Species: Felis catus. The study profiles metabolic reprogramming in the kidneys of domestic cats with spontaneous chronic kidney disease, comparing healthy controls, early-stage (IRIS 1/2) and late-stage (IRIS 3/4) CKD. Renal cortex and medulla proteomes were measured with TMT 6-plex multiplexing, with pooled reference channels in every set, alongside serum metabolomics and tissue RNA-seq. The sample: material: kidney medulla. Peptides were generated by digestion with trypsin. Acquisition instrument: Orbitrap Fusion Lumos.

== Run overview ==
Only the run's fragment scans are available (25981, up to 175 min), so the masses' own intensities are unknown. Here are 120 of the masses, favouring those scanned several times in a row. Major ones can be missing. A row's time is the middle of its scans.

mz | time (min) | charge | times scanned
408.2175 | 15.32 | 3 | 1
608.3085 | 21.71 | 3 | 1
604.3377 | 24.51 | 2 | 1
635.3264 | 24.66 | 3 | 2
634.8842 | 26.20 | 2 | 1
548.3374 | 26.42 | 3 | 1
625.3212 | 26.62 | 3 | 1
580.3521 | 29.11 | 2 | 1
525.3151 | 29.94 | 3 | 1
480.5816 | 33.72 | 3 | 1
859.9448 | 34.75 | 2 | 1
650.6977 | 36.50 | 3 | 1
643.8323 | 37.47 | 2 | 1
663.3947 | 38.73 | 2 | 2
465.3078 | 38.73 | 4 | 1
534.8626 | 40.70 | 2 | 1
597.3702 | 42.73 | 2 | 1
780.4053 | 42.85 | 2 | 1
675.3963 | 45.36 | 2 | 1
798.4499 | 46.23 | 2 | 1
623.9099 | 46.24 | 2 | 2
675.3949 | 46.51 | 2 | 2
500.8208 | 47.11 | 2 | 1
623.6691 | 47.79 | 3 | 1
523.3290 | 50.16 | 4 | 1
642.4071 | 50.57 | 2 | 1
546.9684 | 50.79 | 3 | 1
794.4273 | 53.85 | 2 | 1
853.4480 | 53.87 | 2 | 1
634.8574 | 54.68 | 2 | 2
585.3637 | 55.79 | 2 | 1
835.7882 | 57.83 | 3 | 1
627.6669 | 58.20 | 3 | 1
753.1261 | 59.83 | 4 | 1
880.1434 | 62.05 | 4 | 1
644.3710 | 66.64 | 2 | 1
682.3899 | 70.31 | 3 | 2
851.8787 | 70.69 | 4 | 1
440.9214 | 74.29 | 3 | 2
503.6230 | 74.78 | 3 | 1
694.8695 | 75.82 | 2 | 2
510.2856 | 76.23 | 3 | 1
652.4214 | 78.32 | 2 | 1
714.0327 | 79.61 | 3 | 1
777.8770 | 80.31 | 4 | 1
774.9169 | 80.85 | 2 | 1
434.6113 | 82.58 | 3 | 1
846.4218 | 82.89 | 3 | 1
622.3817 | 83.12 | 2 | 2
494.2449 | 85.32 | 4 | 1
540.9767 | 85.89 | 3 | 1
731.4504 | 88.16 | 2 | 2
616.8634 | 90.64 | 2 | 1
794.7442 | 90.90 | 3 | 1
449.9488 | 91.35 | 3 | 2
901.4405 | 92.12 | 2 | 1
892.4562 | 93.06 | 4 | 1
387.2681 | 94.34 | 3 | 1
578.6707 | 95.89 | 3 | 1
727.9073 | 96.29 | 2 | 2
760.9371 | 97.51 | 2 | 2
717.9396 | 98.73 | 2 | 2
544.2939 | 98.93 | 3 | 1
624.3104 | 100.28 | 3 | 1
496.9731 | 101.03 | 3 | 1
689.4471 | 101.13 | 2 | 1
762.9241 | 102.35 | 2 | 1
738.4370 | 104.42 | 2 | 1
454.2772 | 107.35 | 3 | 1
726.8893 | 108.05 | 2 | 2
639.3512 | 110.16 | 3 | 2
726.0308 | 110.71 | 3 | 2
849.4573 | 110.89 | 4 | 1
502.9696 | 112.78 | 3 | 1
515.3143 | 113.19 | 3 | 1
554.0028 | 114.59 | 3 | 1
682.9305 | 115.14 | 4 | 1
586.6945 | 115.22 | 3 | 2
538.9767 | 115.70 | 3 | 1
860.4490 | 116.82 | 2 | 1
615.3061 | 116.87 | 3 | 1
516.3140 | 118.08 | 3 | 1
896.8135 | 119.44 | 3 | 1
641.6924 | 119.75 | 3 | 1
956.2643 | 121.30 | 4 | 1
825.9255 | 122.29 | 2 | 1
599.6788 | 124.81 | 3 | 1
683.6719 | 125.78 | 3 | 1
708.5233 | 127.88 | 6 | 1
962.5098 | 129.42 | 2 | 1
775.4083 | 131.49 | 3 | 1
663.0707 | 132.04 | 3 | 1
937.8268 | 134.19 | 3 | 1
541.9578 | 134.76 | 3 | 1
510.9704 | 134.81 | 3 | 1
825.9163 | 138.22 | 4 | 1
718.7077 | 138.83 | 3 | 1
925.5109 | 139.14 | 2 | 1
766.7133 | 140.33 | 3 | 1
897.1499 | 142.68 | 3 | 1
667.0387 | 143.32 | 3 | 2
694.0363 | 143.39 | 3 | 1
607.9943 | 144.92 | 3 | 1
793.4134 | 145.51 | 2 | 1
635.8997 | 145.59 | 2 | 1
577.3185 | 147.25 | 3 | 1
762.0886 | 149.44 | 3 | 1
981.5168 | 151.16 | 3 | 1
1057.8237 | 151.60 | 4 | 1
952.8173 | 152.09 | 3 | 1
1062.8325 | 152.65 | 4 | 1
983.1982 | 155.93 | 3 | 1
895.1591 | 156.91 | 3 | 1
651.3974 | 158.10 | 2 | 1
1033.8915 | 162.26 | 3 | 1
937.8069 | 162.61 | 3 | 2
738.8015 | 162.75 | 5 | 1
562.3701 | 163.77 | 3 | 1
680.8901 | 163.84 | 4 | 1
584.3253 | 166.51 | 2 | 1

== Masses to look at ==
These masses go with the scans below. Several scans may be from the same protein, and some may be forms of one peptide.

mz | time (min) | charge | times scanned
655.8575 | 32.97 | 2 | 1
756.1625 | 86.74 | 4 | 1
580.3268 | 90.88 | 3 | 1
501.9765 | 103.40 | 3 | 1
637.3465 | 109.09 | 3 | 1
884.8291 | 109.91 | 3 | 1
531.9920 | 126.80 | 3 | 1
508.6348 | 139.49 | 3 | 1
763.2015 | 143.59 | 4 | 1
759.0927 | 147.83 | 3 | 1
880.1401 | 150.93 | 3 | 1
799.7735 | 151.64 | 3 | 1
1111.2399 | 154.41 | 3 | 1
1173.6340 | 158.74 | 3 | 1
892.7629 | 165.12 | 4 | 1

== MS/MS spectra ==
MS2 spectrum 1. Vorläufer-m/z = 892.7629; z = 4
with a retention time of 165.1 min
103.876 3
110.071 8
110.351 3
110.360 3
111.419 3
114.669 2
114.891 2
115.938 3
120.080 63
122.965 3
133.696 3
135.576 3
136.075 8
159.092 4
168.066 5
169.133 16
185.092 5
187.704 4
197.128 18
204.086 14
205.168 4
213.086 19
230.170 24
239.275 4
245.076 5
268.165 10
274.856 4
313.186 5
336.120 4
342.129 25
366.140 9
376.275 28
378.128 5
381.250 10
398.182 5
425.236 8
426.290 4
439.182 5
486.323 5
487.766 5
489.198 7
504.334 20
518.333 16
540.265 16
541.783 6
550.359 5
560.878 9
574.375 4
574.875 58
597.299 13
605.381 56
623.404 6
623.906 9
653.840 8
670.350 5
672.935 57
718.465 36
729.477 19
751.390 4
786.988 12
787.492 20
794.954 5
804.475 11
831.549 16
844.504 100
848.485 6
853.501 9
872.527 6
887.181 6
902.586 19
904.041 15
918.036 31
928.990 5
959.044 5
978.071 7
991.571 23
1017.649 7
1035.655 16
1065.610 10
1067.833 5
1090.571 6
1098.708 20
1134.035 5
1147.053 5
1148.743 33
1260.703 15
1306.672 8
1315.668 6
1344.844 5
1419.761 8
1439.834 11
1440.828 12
Fragment assignments:
immonium F 120.080
PV-CO internal 169.133
PD-CO internal 185.092
PV internal 197.128
PD internal 213.086
tag ion 230.170
DE internal 245.076
PVA internal 268.165
PDE internal 342.129
y(1) 376.275
DDF internal 378.128
PVAL internal 381.250
PVID internal 425.236
PDEP internal 439.182
y(2)-H2O 486.323
FPDE internal 489.198
y(2) 504.334
b(5)++ 518.333
PVIDD internal 540.265
b(6)++ 574.875
y(3) 605.381
b(7)++ 623.404
b(7)++ iso1 623.906
b(8)++ 672.935
y(4) 718.465
b(9)++ 729.477
b(10)++ 786.988
b(10)++ iso1 787.492
y(5) 831.549
b(11)++ 844.504
y(6) 902.586
b(12)++ 918.036
b(13)++ 991.571
b(5)-H2O 1017.649
b(5) 1035.655
y(8) 1098.708
b(6) 1148.743
y(11) 1439.834
y(11) iso1 1440.828
Peptide call: [TMT6plex]-K[TMT6plex]LTFSIPVIDDFFFPDEPVALLTQK[TMT6plex] (99%)
Source protein: Carboxylesterase 5A (CES5A, Q8I034)

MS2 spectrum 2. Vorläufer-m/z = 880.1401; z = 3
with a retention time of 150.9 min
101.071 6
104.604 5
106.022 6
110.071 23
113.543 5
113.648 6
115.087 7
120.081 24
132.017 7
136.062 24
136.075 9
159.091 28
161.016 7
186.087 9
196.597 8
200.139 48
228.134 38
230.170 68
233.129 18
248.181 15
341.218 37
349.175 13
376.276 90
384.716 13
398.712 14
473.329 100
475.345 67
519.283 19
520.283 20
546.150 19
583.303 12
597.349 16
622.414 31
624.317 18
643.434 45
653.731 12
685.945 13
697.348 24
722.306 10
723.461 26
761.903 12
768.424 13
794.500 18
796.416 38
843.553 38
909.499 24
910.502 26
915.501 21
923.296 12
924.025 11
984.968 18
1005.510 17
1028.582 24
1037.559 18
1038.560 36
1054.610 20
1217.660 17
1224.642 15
Fragment assignments:
immonium Q 101.071
immonium H 110.071
immonium W 159.091
tag ion 230.170
VIQ internal 341.218
b(4)++ 349.175
y(1) 376.276
b(5)++ 398.712
y(2) 473.329
b(7)++ 519.283
b(3) 583.303
y(4) 643.434
b(4) 697.348
a(5) 768.424
b(5) 796.416
b(6) 909.499
b(6) iso1 910.502
b(7) 1037.559
Peptide call: [TMT6plex]-HTDNVIQWLNAMDDIGLPK[TMT6plex] (90%)
Source protein: IQ motif containing GTPase activating protein 1 (IQGAP1, A0ABI7Y4J9)

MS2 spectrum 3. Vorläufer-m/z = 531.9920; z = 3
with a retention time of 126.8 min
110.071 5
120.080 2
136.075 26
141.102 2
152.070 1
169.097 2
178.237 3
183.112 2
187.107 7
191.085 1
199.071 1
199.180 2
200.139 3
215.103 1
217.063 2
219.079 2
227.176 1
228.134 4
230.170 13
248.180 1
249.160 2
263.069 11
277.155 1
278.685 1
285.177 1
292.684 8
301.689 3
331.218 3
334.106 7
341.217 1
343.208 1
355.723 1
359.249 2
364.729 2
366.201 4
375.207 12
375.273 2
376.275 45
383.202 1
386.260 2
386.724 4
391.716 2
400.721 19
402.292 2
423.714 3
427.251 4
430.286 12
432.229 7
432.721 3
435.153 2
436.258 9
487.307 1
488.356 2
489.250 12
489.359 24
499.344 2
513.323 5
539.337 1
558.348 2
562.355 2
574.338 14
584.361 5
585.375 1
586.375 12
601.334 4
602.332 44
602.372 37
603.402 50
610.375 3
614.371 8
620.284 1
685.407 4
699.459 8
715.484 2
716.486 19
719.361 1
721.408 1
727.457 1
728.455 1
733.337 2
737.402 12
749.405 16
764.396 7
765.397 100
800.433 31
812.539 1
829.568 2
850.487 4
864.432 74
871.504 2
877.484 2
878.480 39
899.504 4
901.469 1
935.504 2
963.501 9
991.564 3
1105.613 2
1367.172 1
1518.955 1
Fragment assignments:
immonium Y 136.075
II-CO internal 199.180
IN-CO internal 200.139
II internal 227.176
IN internal 228.134
tag ion 230.170
IY-CO internal 249.160
IY internal 277.155
IIN internal 341.217
y(1)-NH3 359.249
y(1) 376.275
b(2) 432.229
b(3) 489.250
y(2) 489.359
a(4) 574.338
y(3)-NH3 586.375
b(4) 602.332
y(3) 603.402
y(4)-NH3 699.459
y(4) 716.486
a(5) 737.402
b(5) 765.397
y(5)-NH3 812.539
y(5) 829.568
a(6) 850.487
b(6) 878.480
b(7) 991.564
b(8) 1105.613
Peptide call: [TMT6plex]-SDGIYIINLK[TMT6plex] (99%)
Source protein: Small ribosomal subunit protein uS2 (RPSA, A0ABI7WWY9)

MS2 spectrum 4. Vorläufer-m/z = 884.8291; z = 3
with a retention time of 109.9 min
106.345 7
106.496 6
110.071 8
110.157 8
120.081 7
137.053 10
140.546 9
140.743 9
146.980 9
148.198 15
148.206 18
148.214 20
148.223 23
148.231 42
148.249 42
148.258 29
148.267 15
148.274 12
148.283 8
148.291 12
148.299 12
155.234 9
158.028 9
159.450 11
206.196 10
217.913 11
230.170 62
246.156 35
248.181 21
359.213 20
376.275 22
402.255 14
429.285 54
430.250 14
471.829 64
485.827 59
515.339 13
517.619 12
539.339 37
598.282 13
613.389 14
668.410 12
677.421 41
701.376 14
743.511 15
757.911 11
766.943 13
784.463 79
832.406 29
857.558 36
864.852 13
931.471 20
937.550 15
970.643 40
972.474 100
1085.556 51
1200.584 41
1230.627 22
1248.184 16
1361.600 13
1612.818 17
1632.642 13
Fragment assignments:
tag ion 230.170
y(2) 246.156
b(4)++ 429.285
b(5)++ 485.827
PGTQVD internal 598.282
b(8)++ 613.389
b(9)-H2O++ 668.410
b(9)++ 677.421
b(3) 743.511
b(11)++ 784.463
b(4) 857.558
b(5) 970.643
y(9) 972.474
y(10) 1085.556
y(11) 1200.584
Peptide call: [TMT6plex]-K[TMT6plex]GVNLPGTQVDLPGLSEQDAR (90%)
Source protein: Pyruvate kinase (PKLR, A0ABI7WY60)

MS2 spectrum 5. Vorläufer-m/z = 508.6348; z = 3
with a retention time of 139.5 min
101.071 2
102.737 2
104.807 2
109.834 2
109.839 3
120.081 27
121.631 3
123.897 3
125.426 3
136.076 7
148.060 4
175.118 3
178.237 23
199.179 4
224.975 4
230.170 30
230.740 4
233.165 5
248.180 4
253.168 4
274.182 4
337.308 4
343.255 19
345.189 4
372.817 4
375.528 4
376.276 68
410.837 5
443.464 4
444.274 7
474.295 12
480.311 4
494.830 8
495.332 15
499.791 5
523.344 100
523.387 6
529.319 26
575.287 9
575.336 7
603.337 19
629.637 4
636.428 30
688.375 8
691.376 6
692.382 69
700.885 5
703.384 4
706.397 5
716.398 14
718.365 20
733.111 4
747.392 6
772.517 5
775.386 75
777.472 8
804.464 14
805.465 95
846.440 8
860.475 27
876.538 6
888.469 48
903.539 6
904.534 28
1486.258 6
Fragment assignments:
immonium F 120.081
tag ion 230.170
b(1) 343.255
y(1) 376.276
b(2) 474.295
y(2) 523.344
b(3) 603.337
y(3) 636.428
b(4) 718.365
a(5) 747.392
b(5) 775.386
a(6) 860.475
b(6) 888.469
y(6)-NH3 904.534
Peptide call: [TMT6plex]-IMEN[Deamidated]GLLFK[TMT6plex] (99%)
Source protein: Glycerol-3-phosphate dehydrogenase [NAD(+)] (GPD1L, A0ABI7WYZ4)

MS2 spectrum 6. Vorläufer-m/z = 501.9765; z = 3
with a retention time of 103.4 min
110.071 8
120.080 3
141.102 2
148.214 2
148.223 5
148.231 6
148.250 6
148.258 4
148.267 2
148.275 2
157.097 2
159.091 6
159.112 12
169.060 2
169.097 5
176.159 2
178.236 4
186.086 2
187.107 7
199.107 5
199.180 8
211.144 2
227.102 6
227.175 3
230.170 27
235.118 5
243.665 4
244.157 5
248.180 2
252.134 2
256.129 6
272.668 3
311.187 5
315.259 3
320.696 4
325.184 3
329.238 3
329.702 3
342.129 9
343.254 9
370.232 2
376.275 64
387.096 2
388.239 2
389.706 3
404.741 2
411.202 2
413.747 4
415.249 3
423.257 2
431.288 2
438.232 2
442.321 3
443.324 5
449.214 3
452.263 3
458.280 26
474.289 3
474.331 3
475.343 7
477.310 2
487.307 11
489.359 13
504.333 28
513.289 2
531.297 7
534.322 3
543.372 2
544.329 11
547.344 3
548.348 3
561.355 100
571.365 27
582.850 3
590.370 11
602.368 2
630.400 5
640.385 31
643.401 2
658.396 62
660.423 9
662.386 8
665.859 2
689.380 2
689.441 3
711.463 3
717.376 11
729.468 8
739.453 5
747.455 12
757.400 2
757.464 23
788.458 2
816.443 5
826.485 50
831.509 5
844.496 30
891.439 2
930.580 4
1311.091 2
Fragment assignments:
VG internal 157.097
SV-CO internal 159.112
SV-H2O internal 169.097
GQ internal 186.086
SV internal 187.107
tag ion 230.170
y(2)-NH3++ 244.157
y(3)-NH3++ 272.668
a(1) 315.259
b(1) 343.254
y(1) 376.275
y(6)-NH3++ 415.249
b(2) 458.280
y(2)-NH3 487.307
y(2) 504.333
a(3) 543.372
y(3)-NH3 544.329
y(3) 561.355
b(3) 571.365
a(4) 630.400
b(4)-H2O 640.385
y(4)-NH3 643.401
b(4) 658.396
y(4) 660.423
a(5) 729.468
b(5)-H2O 739.453
y(5) 747.455
b(5) 757.464
b(6)-H2O 826.485
b(6) 844.496
Peptide call: [TMT6plex]-LDLSVSVGQK[TMT6plex] (99%)
Source protein: Carboxylesterase 5A (CES5A, Q8I034)

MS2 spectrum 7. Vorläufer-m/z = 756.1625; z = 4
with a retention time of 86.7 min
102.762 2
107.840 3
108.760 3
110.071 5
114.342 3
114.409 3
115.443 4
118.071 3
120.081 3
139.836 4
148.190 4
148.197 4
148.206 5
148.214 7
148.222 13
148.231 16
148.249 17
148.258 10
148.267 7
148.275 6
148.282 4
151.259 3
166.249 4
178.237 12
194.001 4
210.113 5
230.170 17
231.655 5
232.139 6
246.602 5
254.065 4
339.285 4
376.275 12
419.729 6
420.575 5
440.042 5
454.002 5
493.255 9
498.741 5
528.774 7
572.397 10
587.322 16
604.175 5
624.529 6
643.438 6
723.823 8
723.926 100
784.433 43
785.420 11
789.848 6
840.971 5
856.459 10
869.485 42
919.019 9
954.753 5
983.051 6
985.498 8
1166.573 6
Fragment assignments:
tag ion 230.170
y(1) 376.275
y(3) 572.397
b(3) 587.322
y(12)++ 784.433
b(5) 785.420
y(13)++ 840.971
b(6) 856.459
y(14)++ 869.485
y(15)++ 919.019
y(17)++ 983.051
b(7) 985.498
b(10)-H2O 1166.573
Peptide call: [TMT6plex]-DLEPTAEAGAVGLPESRPETAQPVK[TMT6plex] as its M+1 isotope (90%)
Source protein: UBX domain-containing protein (ASPSCR1, A0ABI7Y2P0)

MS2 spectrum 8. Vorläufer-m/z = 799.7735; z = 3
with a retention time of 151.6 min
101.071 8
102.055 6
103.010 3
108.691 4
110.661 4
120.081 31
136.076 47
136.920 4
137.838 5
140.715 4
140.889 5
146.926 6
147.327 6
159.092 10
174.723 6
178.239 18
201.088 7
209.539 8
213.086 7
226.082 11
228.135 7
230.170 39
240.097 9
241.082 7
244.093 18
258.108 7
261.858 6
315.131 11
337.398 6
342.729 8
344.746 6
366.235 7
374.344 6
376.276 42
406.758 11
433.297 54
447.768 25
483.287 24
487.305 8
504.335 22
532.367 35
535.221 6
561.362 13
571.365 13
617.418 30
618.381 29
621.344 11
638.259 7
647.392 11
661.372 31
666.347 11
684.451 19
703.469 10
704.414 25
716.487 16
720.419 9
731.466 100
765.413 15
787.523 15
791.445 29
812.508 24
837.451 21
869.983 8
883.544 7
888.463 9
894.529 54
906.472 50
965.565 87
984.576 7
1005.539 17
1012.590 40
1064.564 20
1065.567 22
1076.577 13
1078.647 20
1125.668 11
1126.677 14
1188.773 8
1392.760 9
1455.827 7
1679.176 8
Fragment assignments:
immonium E 102.055
immonium F 120.081
immonium Y 136.076
EA internal 201.088
NE-H2O internal 226.082
IN internal 228.135
tag ion 230.170
NE internal 244.093
NEA internal 315.131
y(1) 376.276
y(2) 433.297
y(3) 532.367
b(3) 561.362
b(4) 618.381
y(4) 647.392
a(5) 703.469
y(5) 704.414
b(5) 731.466
y(6) 791.445
y(7)-H2O 888.463
b(6) 894.529
y(7) 906.472
b(7) 965.565
y(8) 1005.539
y(9) 1076.577
b(8) 1078.647
b(11) 1392.760
Peptide call: [TMT6plex]-FALGIYAINEAVDSGDVGK[TMT6plex] (99%)
Source protein: IQ motif containing GTPase activating protein 1 (IQGAP1, A0ABI7Y4J9)

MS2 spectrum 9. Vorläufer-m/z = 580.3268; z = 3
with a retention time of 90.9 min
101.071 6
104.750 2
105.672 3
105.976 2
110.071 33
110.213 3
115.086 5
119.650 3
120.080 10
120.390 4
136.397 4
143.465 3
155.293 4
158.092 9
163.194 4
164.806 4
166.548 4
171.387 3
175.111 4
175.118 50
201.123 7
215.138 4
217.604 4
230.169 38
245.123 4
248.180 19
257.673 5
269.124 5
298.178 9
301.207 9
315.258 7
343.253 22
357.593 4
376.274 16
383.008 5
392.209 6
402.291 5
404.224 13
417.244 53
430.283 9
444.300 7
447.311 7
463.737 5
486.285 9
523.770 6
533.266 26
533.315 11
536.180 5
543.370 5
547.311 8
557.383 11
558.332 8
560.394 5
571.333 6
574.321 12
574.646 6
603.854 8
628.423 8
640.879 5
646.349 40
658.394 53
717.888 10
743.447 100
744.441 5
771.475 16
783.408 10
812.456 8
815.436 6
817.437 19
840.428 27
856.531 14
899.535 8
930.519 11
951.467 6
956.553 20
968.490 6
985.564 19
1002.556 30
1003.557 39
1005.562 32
Fragment assignments:
immonium Q 101.071
immonium H 110.071
y(1)-NH3 158.092
y(1) 175.118
tag ion 230.169
y(2)-NH3 245.123
y(7)++ 392.209
a(2) 402.291
y(4) 404.224
b(2) 430.283
y(5) 533.266
b(3) 543.370
b(8)++ 547.311
prec-H2O+++ 574.321
prec-NH3+++ 574.646
b(9)++ 603.854
y(6) 646.349
b(4) 658.394
b(5) 771.475
y(7) 783.408
y(8) 840.428
b(6) 899.535
y(9)-NH3 951.467
b(7) 956.553
y(9) 968.490
Peptide call: [TMT6plex]-SLLDLQGHLEAASR (98%)
Source protein: RAB11 family interacting protein 5 (RAB11FIP5, A0ABI7XL84)

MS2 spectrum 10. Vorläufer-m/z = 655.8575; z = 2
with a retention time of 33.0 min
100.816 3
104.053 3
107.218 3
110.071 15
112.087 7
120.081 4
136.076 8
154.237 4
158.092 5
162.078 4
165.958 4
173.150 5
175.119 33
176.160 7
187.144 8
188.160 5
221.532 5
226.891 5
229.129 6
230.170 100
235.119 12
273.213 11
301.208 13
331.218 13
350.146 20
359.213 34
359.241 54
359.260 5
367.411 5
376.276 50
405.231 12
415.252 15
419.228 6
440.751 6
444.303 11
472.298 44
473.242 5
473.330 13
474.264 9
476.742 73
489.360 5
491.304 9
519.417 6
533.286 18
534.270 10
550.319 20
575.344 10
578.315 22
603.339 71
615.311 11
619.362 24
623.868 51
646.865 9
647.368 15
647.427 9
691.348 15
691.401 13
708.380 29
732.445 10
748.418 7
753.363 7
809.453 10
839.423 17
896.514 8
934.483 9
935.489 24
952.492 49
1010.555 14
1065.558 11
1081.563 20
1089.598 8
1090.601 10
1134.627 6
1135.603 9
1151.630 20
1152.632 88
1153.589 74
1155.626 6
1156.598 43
Fragment assignments:
immonium M 104.053
immonium H 110.071
immonium R-NH3 112.087
y(1)-NH3 158.092
y(1) 175.119
y(2)-NH3 229.129
tag ion 230.170
a(1) 331.218
PHD internal 350.146
b(1) 359.213
y(3) 359.241
b(5)++ 419.228
a(2) 444.303
b(2) 472.298
y(4) 474.264
b(6)++ 476.742
b(7)++ 533.286
PHDLA internal 534.270
a(3) 575.344
b(3) 603.339
y(6)-NH3 691.348
y(6) 708.380
y(7) 839.423
y(8)-NH3 935.489
b(7) 1065.558
Peptide call: [TMT6plex]-ELMPHDLAR (99%)
Source protein: Trifunctional enzyme subunit beta, mitochondrial (HADHB, A0ABI7XL76)

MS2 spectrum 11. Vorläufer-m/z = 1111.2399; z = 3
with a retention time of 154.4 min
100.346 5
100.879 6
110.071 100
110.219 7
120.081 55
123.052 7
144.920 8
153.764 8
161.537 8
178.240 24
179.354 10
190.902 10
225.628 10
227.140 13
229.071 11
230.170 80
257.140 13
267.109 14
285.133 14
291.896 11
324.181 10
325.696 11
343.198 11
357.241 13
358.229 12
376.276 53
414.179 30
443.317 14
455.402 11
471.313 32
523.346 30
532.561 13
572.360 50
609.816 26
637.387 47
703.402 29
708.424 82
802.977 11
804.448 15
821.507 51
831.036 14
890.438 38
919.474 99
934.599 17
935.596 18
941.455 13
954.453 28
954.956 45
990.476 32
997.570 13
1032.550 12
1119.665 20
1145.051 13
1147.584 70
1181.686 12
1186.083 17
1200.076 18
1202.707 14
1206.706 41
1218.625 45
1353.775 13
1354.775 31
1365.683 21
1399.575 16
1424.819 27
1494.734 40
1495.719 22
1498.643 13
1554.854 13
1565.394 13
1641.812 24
Fragment assignments:
immonium H 110.071
immonium F 120.081
tag ion 230.170
FH-CO internal 257.140
HE internal 267.109
FH internal 285.133
b(2) 358.229
y(1) 376.276
EFH internal 414.179
a(3) 443.317
b(3) 471.313
y(2) 523.346
b(4) 572.360
y(3) 637.387
b(5) 703.402
y(4) 708.424
b(6) 804.448
y(5) 821.507
b(7) 919.474
y(6) 934.599
y(6) iso1 935.596
b(15)++ 954.453
b(15)++ iso1 954.956
b(8) 1032.550
y(8) 1119.665
b(9) 1147.584
y(9) 1206.706
b(10) 1218.625
y(10) 1353.775
b(11) 1365.683
y(11) 1424.819
b(12) 1494.734
b(13) 1641.812
Peptide call: [TMT6plex]-AGLTMTDIDAFEFHEAFSGQILANFK[TMT6plex] (99%)
Source protein: Trifunctional enzyme subunit beta, mitochondrial (HADHB, A0ABI7XL76)

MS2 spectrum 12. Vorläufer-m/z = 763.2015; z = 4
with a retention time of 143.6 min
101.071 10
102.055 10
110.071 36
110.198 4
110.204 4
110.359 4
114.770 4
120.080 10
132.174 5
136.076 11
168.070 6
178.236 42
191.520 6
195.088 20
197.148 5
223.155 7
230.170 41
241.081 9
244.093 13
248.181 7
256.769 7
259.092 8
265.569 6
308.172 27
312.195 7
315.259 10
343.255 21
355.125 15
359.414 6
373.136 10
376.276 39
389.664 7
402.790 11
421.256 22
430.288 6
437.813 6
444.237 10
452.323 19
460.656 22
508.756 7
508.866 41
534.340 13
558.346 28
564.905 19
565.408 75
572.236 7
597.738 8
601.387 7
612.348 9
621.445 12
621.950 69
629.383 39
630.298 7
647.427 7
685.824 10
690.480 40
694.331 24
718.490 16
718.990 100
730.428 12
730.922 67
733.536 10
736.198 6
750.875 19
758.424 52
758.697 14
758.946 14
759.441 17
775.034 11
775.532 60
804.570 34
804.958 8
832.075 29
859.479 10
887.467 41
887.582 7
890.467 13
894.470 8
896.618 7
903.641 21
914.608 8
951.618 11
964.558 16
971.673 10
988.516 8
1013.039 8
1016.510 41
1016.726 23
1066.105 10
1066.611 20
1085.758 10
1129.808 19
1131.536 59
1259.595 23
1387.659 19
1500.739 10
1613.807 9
Fragment assignments:
immonium Q 101.071
immonium E 102.055
immonium H 110.071
GH internal 195.088
tag ion 230.170
EE-H2O internal 241.081
DQ internal 244.093
EE internal 259.092
LGH internal 308.172
a(1) 315.259
b(1) 343.255
EDQ-H2O internal 355.125
EDQ internal 373.136
y(1) 376.276
y(3)++ 402.790
LLGH internal 421.256
b(2) 430.288
y(4)++ 452.323
y(8)+++ 460.656
y(5)++ 508.866
b(3) 558.346
y(6)++ 565.408
y(12)+++ 597.738
a(4) 601.387
y(7)++ 621.950
b(4) 629.383
y(8)++ 690.480
y(9)++ 718.990
a(5) 730.428
y(2) 733.536
b(5) 758.424
prec-H2O++++ 758.697
prec-NH3++++ 758.946
y(10)++ 775.532
y(3) 804.570
y(11)++ 832.075
a(6) 859.479
b(6) 887.467
y(12)-NH3++ 887.582
y(4) 903.641
y(13)-NH3++ 951.618
a(7) 988.516
b(7) 1016.510
y(5) 1016.726
y(6) 1129.808
b(8) 1131.536
b(9) 1259.595
b(10) 1387.659
b(11) 1500.739
Peptide call: [TMT6plex]-ISQAEEEDQQLLGHLLLVAK[TMT6plex]K[TMT6plex] (99%)
Source protein: HIT domain-containing protein (SPAG8, A0ABI7X428)

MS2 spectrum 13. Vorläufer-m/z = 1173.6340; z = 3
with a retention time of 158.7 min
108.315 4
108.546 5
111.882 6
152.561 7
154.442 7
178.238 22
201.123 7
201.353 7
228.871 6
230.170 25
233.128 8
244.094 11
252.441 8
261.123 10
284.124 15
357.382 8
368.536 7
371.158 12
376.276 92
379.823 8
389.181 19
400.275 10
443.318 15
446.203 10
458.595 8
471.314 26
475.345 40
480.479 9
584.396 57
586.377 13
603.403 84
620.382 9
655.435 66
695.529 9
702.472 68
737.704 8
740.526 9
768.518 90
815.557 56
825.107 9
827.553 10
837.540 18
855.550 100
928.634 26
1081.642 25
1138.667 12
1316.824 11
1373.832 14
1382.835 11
Fragment assignments: none made
Peptide call: none found
Part of the spectrum fits: [TMT6plex]-LGALALSPEGSTSLDQDMEGPYQLLVQVK[TMT6plex] (3+, m/z 1173.30): y(1) 376.276, b(2) 400.275, b(3) 471.314, y(2) 475.345, b(4) 584.396, y(3) 603.403, b(5) 655.435, y(4) 702.472, b(6) 768.518, y(5) 815.557, b(7) 855.550, y(6) 928.634, b(9) 1081.642, b(10) 1138.667, y(10) 1373.832

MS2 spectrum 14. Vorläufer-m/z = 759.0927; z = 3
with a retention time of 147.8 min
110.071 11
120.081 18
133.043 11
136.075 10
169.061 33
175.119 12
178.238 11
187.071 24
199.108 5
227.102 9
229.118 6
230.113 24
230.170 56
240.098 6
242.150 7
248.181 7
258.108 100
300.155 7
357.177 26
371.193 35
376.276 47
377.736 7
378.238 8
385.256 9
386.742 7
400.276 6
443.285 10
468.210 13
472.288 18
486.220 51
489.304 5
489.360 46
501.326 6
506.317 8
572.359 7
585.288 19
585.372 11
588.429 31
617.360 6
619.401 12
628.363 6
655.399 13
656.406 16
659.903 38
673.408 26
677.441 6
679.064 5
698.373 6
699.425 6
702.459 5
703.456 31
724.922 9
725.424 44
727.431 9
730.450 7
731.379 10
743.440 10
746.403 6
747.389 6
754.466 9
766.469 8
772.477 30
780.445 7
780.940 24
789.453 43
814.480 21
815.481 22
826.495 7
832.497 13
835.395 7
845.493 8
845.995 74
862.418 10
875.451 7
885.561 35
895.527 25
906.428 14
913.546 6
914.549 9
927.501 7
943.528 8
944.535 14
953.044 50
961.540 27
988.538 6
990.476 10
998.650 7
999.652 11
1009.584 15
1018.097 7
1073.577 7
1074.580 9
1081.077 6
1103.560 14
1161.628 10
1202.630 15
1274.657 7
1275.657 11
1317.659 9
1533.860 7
Fragment assignments:
b(2)-H2O 169.061
b(2) 187.071
LD internal 229.118
a(3) 230.113
tag ion 230.170
b(3)-H2O 240.098
LQ internal 242.150
b(3) 258.108
ALD internal 300.155
GALD internal 357.177
b(4) 371.193
y(1) 376.276
b(5)-H2O 468.210
b(5) 486.220
MK[TMT6plex] internal 489.304
y(2) 489.360
b(6) 585.288
y(3) 588.429
QMK[TMT6plex] internal 617.360
y(7)++ 659.903
b(7) 698.373
y(4) 703.456
y(8)++ 725.424
LQMK[TMT6plex] internal 730.450
K[TMT6plex]EED internal 731.379
QMK[TMT6plex]E internal 746.403
MK[TMT6plex]EE internal 747.389
y(9)-H2O++ 780.445
y(9)-NH3++ 780.940
y(9)++ 789.453
y(5)-H2O 814.480
y(5) 832.497
y(10)++ 845.995
y(11)++ 895.527
y(6)-H2O 943.528
y(12)-NH3++ 944.535
y(12)++ 953.044
y(6) 961.540
y(13)++ 1009.584
Peptide call: [Acetyl]-SGALDVLQMK[TMT6plex]EEDVLK[TMT6plex] (99%)
Source protein: Small ribosomal subunit protein uS2 (RPSA, A0ABI7WWY9)

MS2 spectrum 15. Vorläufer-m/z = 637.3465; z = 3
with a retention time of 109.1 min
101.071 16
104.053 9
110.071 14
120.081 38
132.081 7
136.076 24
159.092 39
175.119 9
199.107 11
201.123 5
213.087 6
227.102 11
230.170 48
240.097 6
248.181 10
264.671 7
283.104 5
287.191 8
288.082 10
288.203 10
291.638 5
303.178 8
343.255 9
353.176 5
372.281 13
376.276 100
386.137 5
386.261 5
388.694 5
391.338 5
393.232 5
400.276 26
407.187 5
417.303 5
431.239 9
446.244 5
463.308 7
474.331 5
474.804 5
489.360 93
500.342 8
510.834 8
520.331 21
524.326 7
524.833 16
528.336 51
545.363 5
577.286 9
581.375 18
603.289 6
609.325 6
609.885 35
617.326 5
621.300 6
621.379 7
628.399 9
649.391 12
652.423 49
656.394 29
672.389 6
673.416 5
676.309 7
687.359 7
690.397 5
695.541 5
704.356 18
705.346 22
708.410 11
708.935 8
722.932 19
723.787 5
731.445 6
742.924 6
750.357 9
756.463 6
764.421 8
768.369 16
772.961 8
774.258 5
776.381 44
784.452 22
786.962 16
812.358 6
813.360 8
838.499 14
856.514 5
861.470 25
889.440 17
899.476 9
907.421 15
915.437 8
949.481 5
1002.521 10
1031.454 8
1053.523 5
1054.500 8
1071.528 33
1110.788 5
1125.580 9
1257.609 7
Fragment assignments:
immonium Q 101.071
immonium Y 136.076
immonium W 159.092
tag ion 230.170
b(1) 287.191
N[Deamidated]GD internal 288.082
a(2) 372.281
y(1) 376.276
b(2) 400.276
y(2) 489.360
a(3) 500.342
b(3) 528.336
a(4) 628.399
y(3) 652.423
b(4) 656.394
b(5) 784.452
y(4) 838.499
b(6) 899.476
b(8)-H2O 1053.523
b(8)-NH3 1054.500
b(8) 1071.528
y(7) 1125.580
b(9) 1257.609
Peptide call: [TMT6plex]-GLQQQN[Deamidated]GDWYLK[TMT6plex] as its M+1 isotope (90%)
Source protein: IQ motif containing GTPase activating protein 1 (IQGAP1, A0ABI7Y4J9)

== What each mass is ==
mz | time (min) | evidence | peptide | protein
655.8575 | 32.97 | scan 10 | [TMT6plex]-ELMPHDLAR | HADHB
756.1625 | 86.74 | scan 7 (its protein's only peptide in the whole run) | [TMT6plex]-DLEPTAEAGAVGLPESRPETAQPVK[TMT6plex] as its M+1 isotope | ASPSCR1 (rests on one peptide)
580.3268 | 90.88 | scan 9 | [TMT6plex]-SLLDLQGHLEAASR | RAB11FIP5
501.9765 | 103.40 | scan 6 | [TMT6plex]-LDLSVSVGQK[TMT6plex] | CES5A
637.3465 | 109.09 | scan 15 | [TMT6plex]-GLQQQN[Deamidated]GDWYLK[TMT6plex] as its M+1 isotope | IQGAP1
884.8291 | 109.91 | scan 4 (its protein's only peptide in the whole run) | [TMT6plex]-K[TMT6plex]GVNLPGTQVDLPGLSEQDAR | PKLR (rests on one peptide)
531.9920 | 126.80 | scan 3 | [TMT6plex]-SDGIYIINLK[TMT6plex] | RPSA
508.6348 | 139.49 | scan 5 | [TMT6plex]-IMEN[Deamidated]GLLFK[TMT6plex] | GPD1L
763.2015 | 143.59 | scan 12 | [TMT6plex]-ISQAEEEDQQLLGHLLLVAK[TMT6plex]K[TMT6plex] | SPAG8
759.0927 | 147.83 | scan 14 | [Acetyl]-SGALDVLQMK[TMT6plex]EEDVLK[TMT6plex] | RPSA
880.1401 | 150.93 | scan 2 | [TMT6plex]-HTDNVIQWLNAMDDIGLPK[TMT6plex] | IQGAP1
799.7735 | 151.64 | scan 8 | [TMT6plex]-FALGIYAINEAVDSGDVGK[TMT6plex] | IQGAP1
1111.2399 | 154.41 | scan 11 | [TMT6plex]-AGLTMTDIDAFEFHEAFSGQILANFK[TMT6plex] | HADHB
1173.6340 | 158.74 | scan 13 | unknown | -
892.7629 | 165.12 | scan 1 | [TMT6plex]-K[TMT6plex]LTFSIPVIDDFFFPDEPVALLTQK[TMT6plex] | CES5A

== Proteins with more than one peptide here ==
- Scans 1 and 6: 2 peptides of Carboxylesterase 5A (CES5A, Q8I034). These scans cover residues 307-331 and 521-530 of its 545 residues.
- Scans 2, 8 and 15: 3 peptides of IQ motif containing GTPase activating protein 1 (IQGAP1, A0ABI7Y4J9). These scans cover residues 112-130, 337-348 and 623-641 of its 1657 residues.
- Scans 3 and 14: 2 peptides of Small ribosomal subunit protein uS2 (RPSA, A0ABI7WWY9). These scans cover residues 2-17 and 43-52 of its 295 residues.
- Scans 10 and 11: 2 peptides of Trifunctional enzyme subunit beta, mitochondrial (HADHB, A0ABI7XL76). These scans cover residues 108-116 and 401-426 of its 509 residues.